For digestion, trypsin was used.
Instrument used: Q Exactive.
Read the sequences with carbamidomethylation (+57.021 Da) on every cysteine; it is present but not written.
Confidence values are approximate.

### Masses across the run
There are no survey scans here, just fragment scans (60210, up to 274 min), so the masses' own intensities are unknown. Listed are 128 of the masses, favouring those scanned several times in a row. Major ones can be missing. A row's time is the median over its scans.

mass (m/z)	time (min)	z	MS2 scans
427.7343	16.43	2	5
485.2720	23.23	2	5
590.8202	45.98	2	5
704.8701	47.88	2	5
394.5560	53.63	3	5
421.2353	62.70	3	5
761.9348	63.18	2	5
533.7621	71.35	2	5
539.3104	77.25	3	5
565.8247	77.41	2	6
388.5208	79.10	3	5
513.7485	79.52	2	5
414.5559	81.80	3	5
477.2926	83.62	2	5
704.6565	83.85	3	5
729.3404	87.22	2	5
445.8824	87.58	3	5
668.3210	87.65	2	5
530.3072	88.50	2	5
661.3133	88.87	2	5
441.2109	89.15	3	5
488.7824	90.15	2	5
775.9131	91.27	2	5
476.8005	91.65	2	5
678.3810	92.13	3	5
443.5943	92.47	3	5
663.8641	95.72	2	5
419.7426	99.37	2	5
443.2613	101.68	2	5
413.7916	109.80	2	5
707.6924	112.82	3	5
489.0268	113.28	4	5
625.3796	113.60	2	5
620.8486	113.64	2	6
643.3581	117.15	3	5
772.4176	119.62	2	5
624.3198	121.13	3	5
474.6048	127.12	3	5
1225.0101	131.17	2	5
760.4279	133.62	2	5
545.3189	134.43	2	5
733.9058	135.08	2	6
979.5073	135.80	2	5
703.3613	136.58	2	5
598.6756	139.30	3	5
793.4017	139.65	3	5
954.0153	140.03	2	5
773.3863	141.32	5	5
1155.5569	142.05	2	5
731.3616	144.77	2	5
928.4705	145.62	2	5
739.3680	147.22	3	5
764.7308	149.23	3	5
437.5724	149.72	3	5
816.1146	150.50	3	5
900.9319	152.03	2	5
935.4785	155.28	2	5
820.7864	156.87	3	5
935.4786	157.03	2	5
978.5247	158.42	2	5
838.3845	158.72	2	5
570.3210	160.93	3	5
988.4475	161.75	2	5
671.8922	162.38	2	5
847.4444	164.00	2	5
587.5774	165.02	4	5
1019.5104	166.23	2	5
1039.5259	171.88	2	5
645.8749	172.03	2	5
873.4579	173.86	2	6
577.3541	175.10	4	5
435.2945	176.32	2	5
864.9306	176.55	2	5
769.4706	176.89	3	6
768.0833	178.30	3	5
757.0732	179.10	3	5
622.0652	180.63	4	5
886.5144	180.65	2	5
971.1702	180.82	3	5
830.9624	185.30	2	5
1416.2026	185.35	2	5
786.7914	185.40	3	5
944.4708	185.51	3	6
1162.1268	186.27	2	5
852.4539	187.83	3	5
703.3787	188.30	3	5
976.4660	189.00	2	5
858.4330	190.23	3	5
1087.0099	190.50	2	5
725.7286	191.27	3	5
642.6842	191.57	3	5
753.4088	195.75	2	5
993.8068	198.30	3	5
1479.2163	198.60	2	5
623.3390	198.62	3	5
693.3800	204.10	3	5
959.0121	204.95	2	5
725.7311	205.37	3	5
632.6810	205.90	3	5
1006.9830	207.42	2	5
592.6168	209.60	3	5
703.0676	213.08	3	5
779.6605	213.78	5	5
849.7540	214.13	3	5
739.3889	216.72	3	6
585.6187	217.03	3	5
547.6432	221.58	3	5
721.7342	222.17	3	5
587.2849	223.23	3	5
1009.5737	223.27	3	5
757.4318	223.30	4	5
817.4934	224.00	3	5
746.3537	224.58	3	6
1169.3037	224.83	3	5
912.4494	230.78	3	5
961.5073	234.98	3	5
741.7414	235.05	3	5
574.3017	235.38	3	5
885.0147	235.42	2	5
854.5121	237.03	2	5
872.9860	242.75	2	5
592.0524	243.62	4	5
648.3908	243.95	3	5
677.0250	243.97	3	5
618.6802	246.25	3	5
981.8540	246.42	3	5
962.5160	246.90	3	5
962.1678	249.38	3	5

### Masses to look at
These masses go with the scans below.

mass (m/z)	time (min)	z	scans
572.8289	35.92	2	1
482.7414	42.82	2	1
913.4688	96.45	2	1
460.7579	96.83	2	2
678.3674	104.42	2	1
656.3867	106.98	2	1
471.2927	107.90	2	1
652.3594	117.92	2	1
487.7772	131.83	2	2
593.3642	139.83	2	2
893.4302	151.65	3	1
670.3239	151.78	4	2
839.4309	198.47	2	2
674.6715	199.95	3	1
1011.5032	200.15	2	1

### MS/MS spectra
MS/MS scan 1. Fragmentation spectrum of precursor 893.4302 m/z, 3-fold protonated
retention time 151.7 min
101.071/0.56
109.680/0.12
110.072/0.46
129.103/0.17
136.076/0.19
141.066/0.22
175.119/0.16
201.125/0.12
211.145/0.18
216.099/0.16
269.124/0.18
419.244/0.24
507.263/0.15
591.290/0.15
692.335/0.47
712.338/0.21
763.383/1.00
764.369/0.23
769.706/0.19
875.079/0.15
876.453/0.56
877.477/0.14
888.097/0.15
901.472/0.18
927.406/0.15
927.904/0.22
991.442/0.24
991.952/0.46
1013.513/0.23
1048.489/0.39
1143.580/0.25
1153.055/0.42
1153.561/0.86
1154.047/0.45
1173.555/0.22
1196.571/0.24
Best hit: GTQSPIIKDEYCLCHLATGDMLR
Certainty: almost certain
Other possibilities: none
Fragment annotation:
ion	m/z
y1 +R	175.119
y3 +ML	419.244
y5 +GD	591.290
y6 +T	692.335
y7 +A	763.383
y8 +L	876.453
y9 +H	1013.513
y9^2	507.263
y10 +C	1173.555
y15^2	927.406
y16^2 +K	991.442
y19^2 +PII	1153.055
y20^2 +S	1196.571
b2-18	141.066
b3-18	269.124
PI internal	211.145
QS internal	216.099
imm Q	101.071
imm H	110.072
imm Y	136.076
y15^2 iso1	927.904
y16^2 iso1	991.952
y19^2 iso1	1153.561

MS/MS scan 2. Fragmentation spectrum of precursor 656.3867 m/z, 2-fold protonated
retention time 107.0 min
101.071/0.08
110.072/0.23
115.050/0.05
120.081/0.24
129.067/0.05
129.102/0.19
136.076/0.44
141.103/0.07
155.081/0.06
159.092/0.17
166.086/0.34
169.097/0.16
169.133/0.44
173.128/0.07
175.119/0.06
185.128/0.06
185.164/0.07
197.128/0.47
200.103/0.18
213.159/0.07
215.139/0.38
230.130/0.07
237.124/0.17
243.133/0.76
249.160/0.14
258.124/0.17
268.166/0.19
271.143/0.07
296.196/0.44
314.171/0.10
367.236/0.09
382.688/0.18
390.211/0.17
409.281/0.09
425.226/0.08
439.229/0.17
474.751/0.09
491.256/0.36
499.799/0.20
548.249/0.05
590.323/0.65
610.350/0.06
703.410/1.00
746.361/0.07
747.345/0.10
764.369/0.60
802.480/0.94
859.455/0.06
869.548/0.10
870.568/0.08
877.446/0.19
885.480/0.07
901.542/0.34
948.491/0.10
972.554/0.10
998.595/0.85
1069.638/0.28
Best hit: LEAPVVIVTGASR
Certainty: almost certain
Other possibilities: none
Fragment annotation:
ion	m/z
y1 +R	175.119
y4 +GAS	390.211
y5 +T	491.256
y6 +V	590.323
y7 +I	703.410
y8 +V	802.480
y9 +V	901.542
y10 +P	998.595
y10^2	499.799
y11 +A	1069.638
b2 +LE	243.133
b3 +A	314.171
a2	215.139
GA-28 internal	101.071
GA internal	129.067
AP-28 internal	141.103
AP internal	169.097
PV-28 internal	169.133
VI-28 internal	185.164
PV internal	197.128
VI internal	213.159
APV internal	268.166
PVV internal	296.196
APVV internal	367.236
PVVI internal	409.281

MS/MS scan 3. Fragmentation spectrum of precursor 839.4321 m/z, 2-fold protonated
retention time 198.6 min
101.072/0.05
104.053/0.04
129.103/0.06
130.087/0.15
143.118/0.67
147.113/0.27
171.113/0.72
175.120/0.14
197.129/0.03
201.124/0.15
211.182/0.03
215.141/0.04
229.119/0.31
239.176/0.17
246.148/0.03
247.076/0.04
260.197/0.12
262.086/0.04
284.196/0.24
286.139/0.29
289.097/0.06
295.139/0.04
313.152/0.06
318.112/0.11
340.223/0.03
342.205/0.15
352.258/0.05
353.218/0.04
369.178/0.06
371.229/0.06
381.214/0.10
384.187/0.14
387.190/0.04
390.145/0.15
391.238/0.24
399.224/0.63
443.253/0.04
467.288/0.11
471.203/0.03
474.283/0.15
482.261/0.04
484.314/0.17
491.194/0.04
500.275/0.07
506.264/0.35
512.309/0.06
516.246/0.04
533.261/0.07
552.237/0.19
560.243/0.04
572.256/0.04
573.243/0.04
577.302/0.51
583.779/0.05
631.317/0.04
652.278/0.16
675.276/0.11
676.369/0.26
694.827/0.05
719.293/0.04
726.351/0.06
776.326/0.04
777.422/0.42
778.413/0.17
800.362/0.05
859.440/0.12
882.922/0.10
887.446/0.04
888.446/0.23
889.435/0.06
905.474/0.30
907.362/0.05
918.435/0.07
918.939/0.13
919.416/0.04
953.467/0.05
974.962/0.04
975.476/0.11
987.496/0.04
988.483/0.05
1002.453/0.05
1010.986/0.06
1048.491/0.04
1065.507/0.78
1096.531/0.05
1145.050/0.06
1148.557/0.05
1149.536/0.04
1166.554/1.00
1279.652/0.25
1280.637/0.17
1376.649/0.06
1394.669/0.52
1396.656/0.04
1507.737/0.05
Best hit: GLLDLTCQTVADMIK
Certainty: almost certain
Other possibilities: none
Fragment annotation:
ion	m/z
y1 +K	147.113
y2 +I	260.197
y3 +M	391.238
y4 +D	506.264
y5 +A	577.302
y6 +V	676.369
y7 +T	777.422
y8 +Q	905.474
y9 +C	1065.507
y9^2	533.261
y10 +T	1166.554
y10^2	583.779
y11 +L	1279.652
y12 +D	1394.669
y13 +L	1507.737
b2 +GL	171.113
b3 +L	284.196
b4 +D	399.224
b5 +L	512.309
y1-18	129.103
y1-17	130.087
y8-17	888.446
y9-17	1048.491
y10-18	1148.557
y10-17	1149.536
y11-18^2	631.317
y12-18	1376.649
b4-18	381.214
a2	143.118
a4	371.229
a5	484.314
LT-18 internal	197.129
TV internal	201.124
LT internal	215.141
LD internal	229.119
DM internal	247.076
TC internal	262.086
VAD internal	286.139
CQ internal	289.097
ADM internal	318.112
LLD internal	342.205
TVAD internal	387.190
TCQ internal	390.145
LDLT internal	443.253
TCQT internal	491.194
imm Q	101.072
imm M	104.053

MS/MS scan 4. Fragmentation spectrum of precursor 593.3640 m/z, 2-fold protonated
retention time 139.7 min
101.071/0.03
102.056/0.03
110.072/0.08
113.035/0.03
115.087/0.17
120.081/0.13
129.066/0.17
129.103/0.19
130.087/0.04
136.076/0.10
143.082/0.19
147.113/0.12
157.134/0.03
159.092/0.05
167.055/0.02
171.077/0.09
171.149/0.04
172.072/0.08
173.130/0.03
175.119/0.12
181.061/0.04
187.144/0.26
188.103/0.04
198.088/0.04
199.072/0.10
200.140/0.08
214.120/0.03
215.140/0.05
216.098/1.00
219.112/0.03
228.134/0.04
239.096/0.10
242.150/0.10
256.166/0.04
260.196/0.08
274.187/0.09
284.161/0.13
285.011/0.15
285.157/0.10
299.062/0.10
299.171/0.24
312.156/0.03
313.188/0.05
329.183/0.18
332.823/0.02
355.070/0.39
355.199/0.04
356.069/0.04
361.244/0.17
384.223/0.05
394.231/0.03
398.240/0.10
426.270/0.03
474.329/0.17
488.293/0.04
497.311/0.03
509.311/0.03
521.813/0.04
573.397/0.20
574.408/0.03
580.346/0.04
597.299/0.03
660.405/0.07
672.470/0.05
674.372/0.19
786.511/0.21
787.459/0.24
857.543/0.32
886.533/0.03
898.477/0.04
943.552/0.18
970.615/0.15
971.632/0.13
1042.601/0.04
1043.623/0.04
Best hit: TNLANVVLTLK
Certainty: almost certain
Other possibilities: none
Fragment annotation:
ion	m/z
y1 +K	147.113
y2 +L	260.196
y3 +T	361.244
y4 +L	474.329
y5 +V	573.397
y6 +V	672.470
y7 +N	786.511
y8 +A	857.543
y9 +L	970.615
b2 +TN	216.098
b3 +L	329.183
y1-18	129.103
y1-17	130.087
b2-18	198.088
b2-17	199.072
b3-17	312.156
a2	188.103
ANV internal	285.157
NLA internal	299.171
NVV internal	313.188
ANVV internal	384.223
LANV internal	398.240
NVVL internal	426.270

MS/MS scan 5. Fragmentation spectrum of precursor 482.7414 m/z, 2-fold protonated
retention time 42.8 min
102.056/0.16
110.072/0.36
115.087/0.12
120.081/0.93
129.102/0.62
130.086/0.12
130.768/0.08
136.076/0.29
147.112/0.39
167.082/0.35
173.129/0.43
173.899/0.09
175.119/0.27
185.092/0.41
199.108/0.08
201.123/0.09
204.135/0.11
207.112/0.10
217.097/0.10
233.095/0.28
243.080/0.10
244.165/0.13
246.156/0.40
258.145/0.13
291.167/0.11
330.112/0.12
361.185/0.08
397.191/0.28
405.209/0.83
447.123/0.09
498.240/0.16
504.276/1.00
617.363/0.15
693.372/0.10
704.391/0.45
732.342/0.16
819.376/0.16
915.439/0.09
Best hit: EMSIVGGSGK
Certainty: almost certain
Other possibilities: none
Fragment annotation:
ion	m/z
y1 +K	147.112
y2 +G	204.135
y3 +S	291.167
y5 +GG	405.209
y6 +V	504.276
y7 +I	617.363
y8 +S	704.391
y1-18	129.102
y1-17	130.086
b2-18	243.080
b3-18	330.112
a1	102.056
a2	233.095

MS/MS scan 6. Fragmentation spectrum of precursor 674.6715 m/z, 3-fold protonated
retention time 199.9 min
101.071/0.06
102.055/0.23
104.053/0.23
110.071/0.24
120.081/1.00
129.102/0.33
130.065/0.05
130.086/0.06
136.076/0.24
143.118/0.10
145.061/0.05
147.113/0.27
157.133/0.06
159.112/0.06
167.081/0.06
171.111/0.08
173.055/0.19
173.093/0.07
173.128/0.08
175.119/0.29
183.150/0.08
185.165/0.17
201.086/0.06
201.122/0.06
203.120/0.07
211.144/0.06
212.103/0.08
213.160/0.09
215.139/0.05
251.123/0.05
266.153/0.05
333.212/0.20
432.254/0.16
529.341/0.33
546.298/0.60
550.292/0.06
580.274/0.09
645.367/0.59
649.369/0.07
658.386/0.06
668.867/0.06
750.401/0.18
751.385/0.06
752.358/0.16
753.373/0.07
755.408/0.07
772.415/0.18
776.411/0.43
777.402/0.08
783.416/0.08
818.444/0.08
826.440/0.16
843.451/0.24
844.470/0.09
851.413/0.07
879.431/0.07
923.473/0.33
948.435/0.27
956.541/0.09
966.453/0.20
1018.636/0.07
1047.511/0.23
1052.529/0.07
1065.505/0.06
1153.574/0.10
Best hit: DGPGGTLATVTEFMVNGSLR
Certainty: highly likely
Other possibilities: none
Fragment annotation:
ion	m/z
y1 +R	175.119
y4 +GSL	432.254
y5 +N	546.298
y6 +V	645.367
y7 +M	776.411
y8 +F	923.473
y9 +E	1052.529
y10 +T	1153.574
b2 +DG	173.055
b7-18	580.274
b9-18	752.358
b10-18	851.413
a2	145.061
AT internal	173.093
TV-28 internal	173.128
TV internal	201.122
GPG internal	212.103
TL internal	215.139
imm E	102.055
imm M	104.053
imm F	120.081

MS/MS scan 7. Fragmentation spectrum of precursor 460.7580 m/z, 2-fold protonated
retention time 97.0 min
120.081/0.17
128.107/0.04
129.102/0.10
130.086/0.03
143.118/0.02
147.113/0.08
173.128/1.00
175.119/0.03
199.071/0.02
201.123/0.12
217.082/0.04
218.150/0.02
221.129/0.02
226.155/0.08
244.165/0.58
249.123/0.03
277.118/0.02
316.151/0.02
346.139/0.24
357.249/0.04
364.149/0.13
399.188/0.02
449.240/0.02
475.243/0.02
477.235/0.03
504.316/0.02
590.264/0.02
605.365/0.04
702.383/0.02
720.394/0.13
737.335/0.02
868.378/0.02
Best hit: SLDTFIPK
Certainty: almost certain
Other possibilities: none
Fragment annotation:
ion	m/z
y1 +K	147.113
y2 +P	244.165
y3 +I	357.249
y4 +F	504.316
y5 +T	605.365
y6 +D	720.394
b2 +SL	201.123
b3 +D	316.151
y1-18	129.102
y1-17	130.086
y2-18	226.155
y6-18	702.383
b4-18	399.188
a2	173.128
DT-18 internal	199.071
DT internal	217.082
TF-28 internal	221.129
TF internal	249.123
DTF-18 internal	346.139
DTF internal	364.149
LDTF internal	477.235
imm F	120.081

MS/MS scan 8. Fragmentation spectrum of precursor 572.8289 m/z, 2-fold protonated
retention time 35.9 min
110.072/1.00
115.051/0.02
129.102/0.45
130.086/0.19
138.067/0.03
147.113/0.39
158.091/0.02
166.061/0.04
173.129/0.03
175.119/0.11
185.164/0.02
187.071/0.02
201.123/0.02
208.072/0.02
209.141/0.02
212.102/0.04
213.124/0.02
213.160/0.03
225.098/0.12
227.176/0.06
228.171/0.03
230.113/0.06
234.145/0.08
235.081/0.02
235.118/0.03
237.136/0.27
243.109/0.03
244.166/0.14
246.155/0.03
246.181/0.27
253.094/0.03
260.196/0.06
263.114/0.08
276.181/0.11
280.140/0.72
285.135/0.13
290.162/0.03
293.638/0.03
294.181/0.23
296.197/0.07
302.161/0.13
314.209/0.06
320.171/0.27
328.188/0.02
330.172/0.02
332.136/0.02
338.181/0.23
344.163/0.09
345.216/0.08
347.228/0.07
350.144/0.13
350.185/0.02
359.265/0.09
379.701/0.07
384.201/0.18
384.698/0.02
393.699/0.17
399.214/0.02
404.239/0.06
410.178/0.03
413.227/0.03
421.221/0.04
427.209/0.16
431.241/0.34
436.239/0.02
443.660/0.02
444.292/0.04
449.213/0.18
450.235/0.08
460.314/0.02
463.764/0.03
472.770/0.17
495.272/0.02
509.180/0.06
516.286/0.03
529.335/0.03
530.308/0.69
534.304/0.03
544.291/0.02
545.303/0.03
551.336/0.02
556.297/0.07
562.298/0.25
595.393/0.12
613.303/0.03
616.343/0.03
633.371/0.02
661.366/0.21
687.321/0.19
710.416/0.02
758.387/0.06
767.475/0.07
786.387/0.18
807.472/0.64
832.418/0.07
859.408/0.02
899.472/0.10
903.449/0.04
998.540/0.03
Best hit: LSHPDHVLVK
Certainty: almost certain
Other possibilities: none
Fragment annotation:
ion	m/z
y1 +K	147.113
y2 +V	246.181
y3 +L	359.265
y5 +HV	595.393
y6 +D	710.416
y7 +P	807.472
y7^2	404.239
y8^2 +H	472.770
y9^2 +S	516.286
b2 +LS	201.123
b3 +H	338.181
b6 +PDH	687.321
b6^2	344.163
b7 +V	786.387
b7^2	393.699
b8 +L	899.472
b8^2	450.235
b9 +V	998.540
y1-18	129.102
y1-17	130.086
y2-18	228.171
y8-18^2	463.764
b3-18	320.171
a2	173.129
HPD internal	350.144
PDHV internal	449.213
PDHVL internal	562.298
PDHVLV internal	661.366
imm H	110.072

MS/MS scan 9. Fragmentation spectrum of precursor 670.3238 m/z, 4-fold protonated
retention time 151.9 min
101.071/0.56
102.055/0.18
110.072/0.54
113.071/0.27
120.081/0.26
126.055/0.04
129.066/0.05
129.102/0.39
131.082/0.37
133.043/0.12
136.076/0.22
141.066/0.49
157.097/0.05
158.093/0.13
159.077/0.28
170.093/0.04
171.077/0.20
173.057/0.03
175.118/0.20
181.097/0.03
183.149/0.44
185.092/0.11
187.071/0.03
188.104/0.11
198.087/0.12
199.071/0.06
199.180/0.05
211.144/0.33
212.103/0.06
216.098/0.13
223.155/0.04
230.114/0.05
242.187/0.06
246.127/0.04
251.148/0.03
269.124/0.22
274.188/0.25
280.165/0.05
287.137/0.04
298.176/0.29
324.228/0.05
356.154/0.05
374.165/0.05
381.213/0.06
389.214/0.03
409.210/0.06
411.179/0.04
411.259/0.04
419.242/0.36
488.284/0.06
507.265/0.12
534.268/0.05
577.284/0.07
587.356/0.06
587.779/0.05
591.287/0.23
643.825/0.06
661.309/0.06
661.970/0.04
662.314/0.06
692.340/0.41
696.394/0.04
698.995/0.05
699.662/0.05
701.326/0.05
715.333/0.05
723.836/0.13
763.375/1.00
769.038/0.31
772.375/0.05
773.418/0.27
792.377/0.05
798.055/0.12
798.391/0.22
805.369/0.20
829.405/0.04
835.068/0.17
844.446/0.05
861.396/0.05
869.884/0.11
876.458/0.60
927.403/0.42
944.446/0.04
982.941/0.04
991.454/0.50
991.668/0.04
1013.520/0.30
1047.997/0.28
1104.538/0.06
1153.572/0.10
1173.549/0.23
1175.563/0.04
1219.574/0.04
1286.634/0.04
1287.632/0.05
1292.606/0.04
The same neutral mass as scan 1, at another charge and at about the same time. Recurring here: that scan's y6, y7, y8, y9, y9^2, y10, y15^2 and y16^2.
Best hit: GTQSPIIKDEYCLCHLATGDMLR
Certainty: almost certain
Other possibilities: none
Fragment annotation:
ion	m/z
y1 +R	175.118
y3 +ML	419.242
y4 +D	534.268
y5 +G	591.287
y6 +T	692.340
y7 +A	763.375
y8 +L	876.458
y9 +H	1013.520
y9^2	507.265
y10 +C	1173.549
y11 +L	1286.634
y11^2	643.825
y12^2 +C	723.836
y13^2 +Y	805.369
y14^2 +E	869.884
y15^2 +D	927.403
y16^2 +K	991.454
y16^3	661.309
y17^2 +I	1047.997
y17^3	698.995
y18^2 +I	1104.538
y19^3 +P	769.038
y20^3 +S	798.055
b2 +GT	159.077
b3 +Q	287.137
b4 +S	374.165
y1-17	158.093
y12-17^2	715.333
y16-17^2	982.941
b2-18	141.066
b3-18	269.124
b4-18	356.154
a2	131.082
SP-28 internal	157.097
GD internal	173.057
PI-28 internal	183.149
SP internal	185.092
QS-28 internal	188.104
QS-18 internal	198.087
PI internal	211.144
TQ-18 internal	212.103
QS internal	216.098
HL-28 internal	223.155
TQ internal	230.114
IK internal	242.187
HL internal	251.148
SPI-18 internal	280.165
SPI internal	298.176
PII internal	324.228
LCH internal	411.179
SPII internal	411.259
PIIKDE internal	696.394
imm Q	101.071
imm E	102.055
imm H	110.072
imm C(cam)	133.043
imm Y	136.076
y20^3 iso1	798.391
y11 iso1	1287.632

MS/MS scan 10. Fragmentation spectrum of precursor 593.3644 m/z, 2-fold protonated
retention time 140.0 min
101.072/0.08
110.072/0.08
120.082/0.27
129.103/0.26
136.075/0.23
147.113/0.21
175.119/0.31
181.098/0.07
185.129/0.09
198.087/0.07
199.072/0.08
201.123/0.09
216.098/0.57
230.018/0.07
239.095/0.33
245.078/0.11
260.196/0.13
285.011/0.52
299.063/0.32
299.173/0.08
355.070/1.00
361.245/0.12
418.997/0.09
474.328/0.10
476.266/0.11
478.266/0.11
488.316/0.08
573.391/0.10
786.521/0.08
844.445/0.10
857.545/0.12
Same precursor as scan 4 and at about the same time. The peaks in common include that scan's b2, y1, y2, y3, y4, y5 and y8.
Best hit: TNLANVVLTLK
Certainty: almost certain
Other possibilities: none
Fragment annotation:
ion	m/z
y1 +K	147.113
y2 +L	260.196
y3 +T	361.245
y4 +L	474.328
y5 +V	573.391
y8 +ANV	857.545
b2 +TN	216.098
y1-18	129.103
b2-18	198.087
b2-17	199.072
NLA internal	299.173

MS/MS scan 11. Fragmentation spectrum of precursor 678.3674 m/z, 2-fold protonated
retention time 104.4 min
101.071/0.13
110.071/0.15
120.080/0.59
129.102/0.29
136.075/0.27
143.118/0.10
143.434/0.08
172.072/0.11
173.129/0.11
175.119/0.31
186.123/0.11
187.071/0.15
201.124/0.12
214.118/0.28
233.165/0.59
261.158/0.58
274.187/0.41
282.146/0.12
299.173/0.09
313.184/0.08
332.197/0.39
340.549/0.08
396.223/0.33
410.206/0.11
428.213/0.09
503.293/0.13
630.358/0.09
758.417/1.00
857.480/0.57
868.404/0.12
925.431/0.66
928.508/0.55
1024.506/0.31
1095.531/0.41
Best hit: EGLQAVGALQDVR
Certainty: almost certain
Other possibilities: none
Fragment annotation:
ion	m/z
y1 +R	175.119
y2 +V	274.187
y5 +LQD	630.358
y7 +GA	758.417
y8 +V	857.480
b2 +EG	187.071
b4 +LQ	428.213
b3-18	282.146
b4-18	410.206
GLQ internal	299.173
LQA internal	313.184
imm Q	101.071

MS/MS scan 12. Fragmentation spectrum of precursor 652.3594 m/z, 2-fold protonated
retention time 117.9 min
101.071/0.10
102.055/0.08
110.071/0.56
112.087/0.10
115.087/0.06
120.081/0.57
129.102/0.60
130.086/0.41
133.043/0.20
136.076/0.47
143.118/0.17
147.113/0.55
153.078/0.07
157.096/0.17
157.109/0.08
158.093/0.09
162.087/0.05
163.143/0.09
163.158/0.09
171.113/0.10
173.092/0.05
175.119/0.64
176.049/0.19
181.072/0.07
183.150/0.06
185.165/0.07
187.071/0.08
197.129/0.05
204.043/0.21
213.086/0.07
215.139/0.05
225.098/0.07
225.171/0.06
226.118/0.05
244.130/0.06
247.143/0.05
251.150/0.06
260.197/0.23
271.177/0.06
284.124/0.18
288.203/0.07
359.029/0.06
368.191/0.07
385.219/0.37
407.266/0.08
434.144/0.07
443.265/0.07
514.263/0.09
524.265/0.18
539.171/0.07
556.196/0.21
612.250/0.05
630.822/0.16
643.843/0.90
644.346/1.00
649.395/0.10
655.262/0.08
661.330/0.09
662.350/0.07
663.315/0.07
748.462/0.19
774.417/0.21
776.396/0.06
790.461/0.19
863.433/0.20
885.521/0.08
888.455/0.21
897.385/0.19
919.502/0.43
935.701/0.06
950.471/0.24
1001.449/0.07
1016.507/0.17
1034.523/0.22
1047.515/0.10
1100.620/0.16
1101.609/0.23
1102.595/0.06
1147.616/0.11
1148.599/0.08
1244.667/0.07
Best hit: RLDEFLNQLR
Certainty: almost certain
Other possibilities: none
Fragment annotation:
ion	m/z
y1 +R	175.119
y2 +L	288.203
y6	790.461
y7 +E	919.502
y8 +D	1034.523
y9 +L	1147.616
b3 +RLD	385.219
b4 +E	514.263
b5 +F	661.330
b6 +L	774.417
b7 +N	888.455
b8 +Q	1016.507
y1-18	157.109
y1-17	158.093
y2-17	271.177
b3-17	368.191
precursor-17^2	643.843
imm Q	101.071
imm E	102.055
imm R-17	112.087
imm F	120.081
precursor-17^2 iso1	644.346

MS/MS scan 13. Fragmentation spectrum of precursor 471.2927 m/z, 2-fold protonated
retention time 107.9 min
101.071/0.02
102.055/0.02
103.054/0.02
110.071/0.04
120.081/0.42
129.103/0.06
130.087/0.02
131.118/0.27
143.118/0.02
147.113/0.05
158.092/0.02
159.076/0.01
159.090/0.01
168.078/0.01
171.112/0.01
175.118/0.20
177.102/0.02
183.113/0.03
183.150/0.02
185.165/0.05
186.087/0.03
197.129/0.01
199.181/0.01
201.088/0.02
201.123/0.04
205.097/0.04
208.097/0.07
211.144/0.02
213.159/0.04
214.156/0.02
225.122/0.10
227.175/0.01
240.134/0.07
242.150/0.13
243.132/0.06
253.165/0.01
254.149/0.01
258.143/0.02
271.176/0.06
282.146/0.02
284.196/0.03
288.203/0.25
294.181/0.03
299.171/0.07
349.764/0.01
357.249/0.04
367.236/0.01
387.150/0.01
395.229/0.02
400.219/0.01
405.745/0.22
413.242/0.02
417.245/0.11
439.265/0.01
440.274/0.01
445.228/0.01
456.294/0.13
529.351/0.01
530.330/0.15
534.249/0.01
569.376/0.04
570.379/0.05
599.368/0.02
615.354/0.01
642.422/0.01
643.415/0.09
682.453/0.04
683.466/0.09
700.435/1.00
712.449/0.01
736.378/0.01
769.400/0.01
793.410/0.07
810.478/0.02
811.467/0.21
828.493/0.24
Best hit: IQGLLELR
Certainty: almost certain
Other possibilities: none
Fragment annotation:
ion	m/z
y1 +R	175.118
y2 +L	288.203
y3 +E	417.245
y4 +L	530.330
y5 +L	643.415
y6 +G	700.435
y7 +Q	828.493
b2 +IQ	242.150
b3 +G	299.171
y1-17	158.092
y3-17	400.219
y7-18	810.478
y7-17	811.467
y7-18^2	405.745
b2-17	225.122
b3-17	282.146
b4-17	395.229
a2	214.156
a3	271.176
GL-28 internal	143.118
GL internal	171.112
QG internal	186.087
LL-28 internal	199.181
LL internal	227.175
LE internal	243.132
GLL internal	284.196
GLLE internal	413.242
imm Q	101.071
imm E	102.055

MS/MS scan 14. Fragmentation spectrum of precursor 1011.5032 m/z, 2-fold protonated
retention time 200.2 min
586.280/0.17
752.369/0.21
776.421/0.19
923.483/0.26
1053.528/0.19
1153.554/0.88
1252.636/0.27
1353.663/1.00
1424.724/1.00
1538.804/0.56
Same neutral mass as scan 6, in a different charge state and at about the same time. Recurring here: that scan's y7, y8 and y10.
Best hit: DGPGGTLATVTEFMVNGSLR
Certainty: highly likely
Other possibilities: none
Fragment annotation:
ion	m/z
y7	776.421
y8 +F	923.483
y10 +TE	1153.554
y11 +V	1252.636
y12 +T	1353.663
y13 +A	1424.724
b9-18	752.369

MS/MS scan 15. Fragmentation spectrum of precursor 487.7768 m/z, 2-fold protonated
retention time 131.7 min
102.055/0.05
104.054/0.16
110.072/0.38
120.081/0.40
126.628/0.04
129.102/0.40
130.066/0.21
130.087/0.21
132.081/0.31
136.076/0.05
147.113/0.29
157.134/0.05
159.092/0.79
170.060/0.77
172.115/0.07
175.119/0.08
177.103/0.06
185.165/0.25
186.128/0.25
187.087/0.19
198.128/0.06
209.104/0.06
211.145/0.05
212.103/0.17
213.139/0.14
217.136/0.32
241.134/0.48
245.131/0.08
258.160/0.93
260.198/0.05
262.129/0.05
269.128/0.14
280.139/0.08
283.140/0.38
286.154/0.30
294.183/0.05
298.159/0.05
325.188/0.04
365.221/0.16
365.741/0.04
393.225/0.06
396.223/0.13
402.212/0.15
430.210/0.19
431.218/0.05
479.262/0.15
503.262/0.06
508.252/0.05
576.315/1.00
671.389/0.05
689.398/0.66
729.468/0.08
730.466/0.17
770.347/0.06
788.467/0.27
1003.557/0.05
Best hit: WVLPNAFK
Certainty: almost certain
Other possibilities: none
Fragment annotation:
ion	m/z
y1 +K	147.113
y2 +F	294.183
y3 +A	365.221
y4 +N	479.262
y5 +P	576.315
y6 +L	689.398
y7 +V	788.467
b2 +WV	286.154
y1-18	129.102
y1-17	130.087
a2	258.160
LP internal	211.145
PN internal	212.103
PNA internal	283.140
LPN internal	325.188
LPNA internal	396.223
PNAF internal	430.210
imm F	120.081
imm W	159.092

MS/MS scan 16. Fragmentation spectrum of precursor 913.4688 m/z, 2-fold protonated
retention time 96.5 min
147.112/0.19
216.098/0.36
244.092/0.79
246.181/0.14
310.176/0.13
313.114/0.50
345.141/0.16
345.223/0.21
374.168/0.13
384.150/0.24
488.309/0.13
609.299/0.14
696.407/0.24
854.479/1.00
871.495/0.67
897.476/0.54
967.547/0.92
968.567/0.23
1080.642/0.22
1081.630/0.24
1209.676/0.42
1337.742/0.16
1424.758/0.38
Best hit: none found

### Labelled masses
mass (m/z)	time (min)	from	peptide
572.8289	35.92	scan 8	LSHPDHVLVK
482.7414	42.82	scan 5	EMSIVGGSGK
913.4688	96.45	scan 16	unknown
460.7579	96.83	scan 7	SLDTFIPK
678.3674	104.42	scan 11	EGLQAVGALQDVR
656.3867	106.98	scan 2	LEAPVVIVTGASR
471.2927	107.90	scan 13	IQGLLELR
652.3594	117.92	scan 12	RLDEFLNQLR
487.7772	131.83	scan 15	WVLPNAFK
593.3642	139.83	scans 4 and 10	TNLANVVLTLK
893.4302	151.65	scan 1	GTQSPIIKDEYCLCHLATGDMLR
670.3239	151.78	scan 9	GTQSPIIKDEYCLCHLATGDMLR
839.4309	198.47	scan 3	GLLDLTCQTVADMIK
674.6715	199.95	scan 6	DGPGGTLATVTEFMVNGSLR
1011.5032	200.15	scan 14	DGPGGTLATVTEFMVNGSLR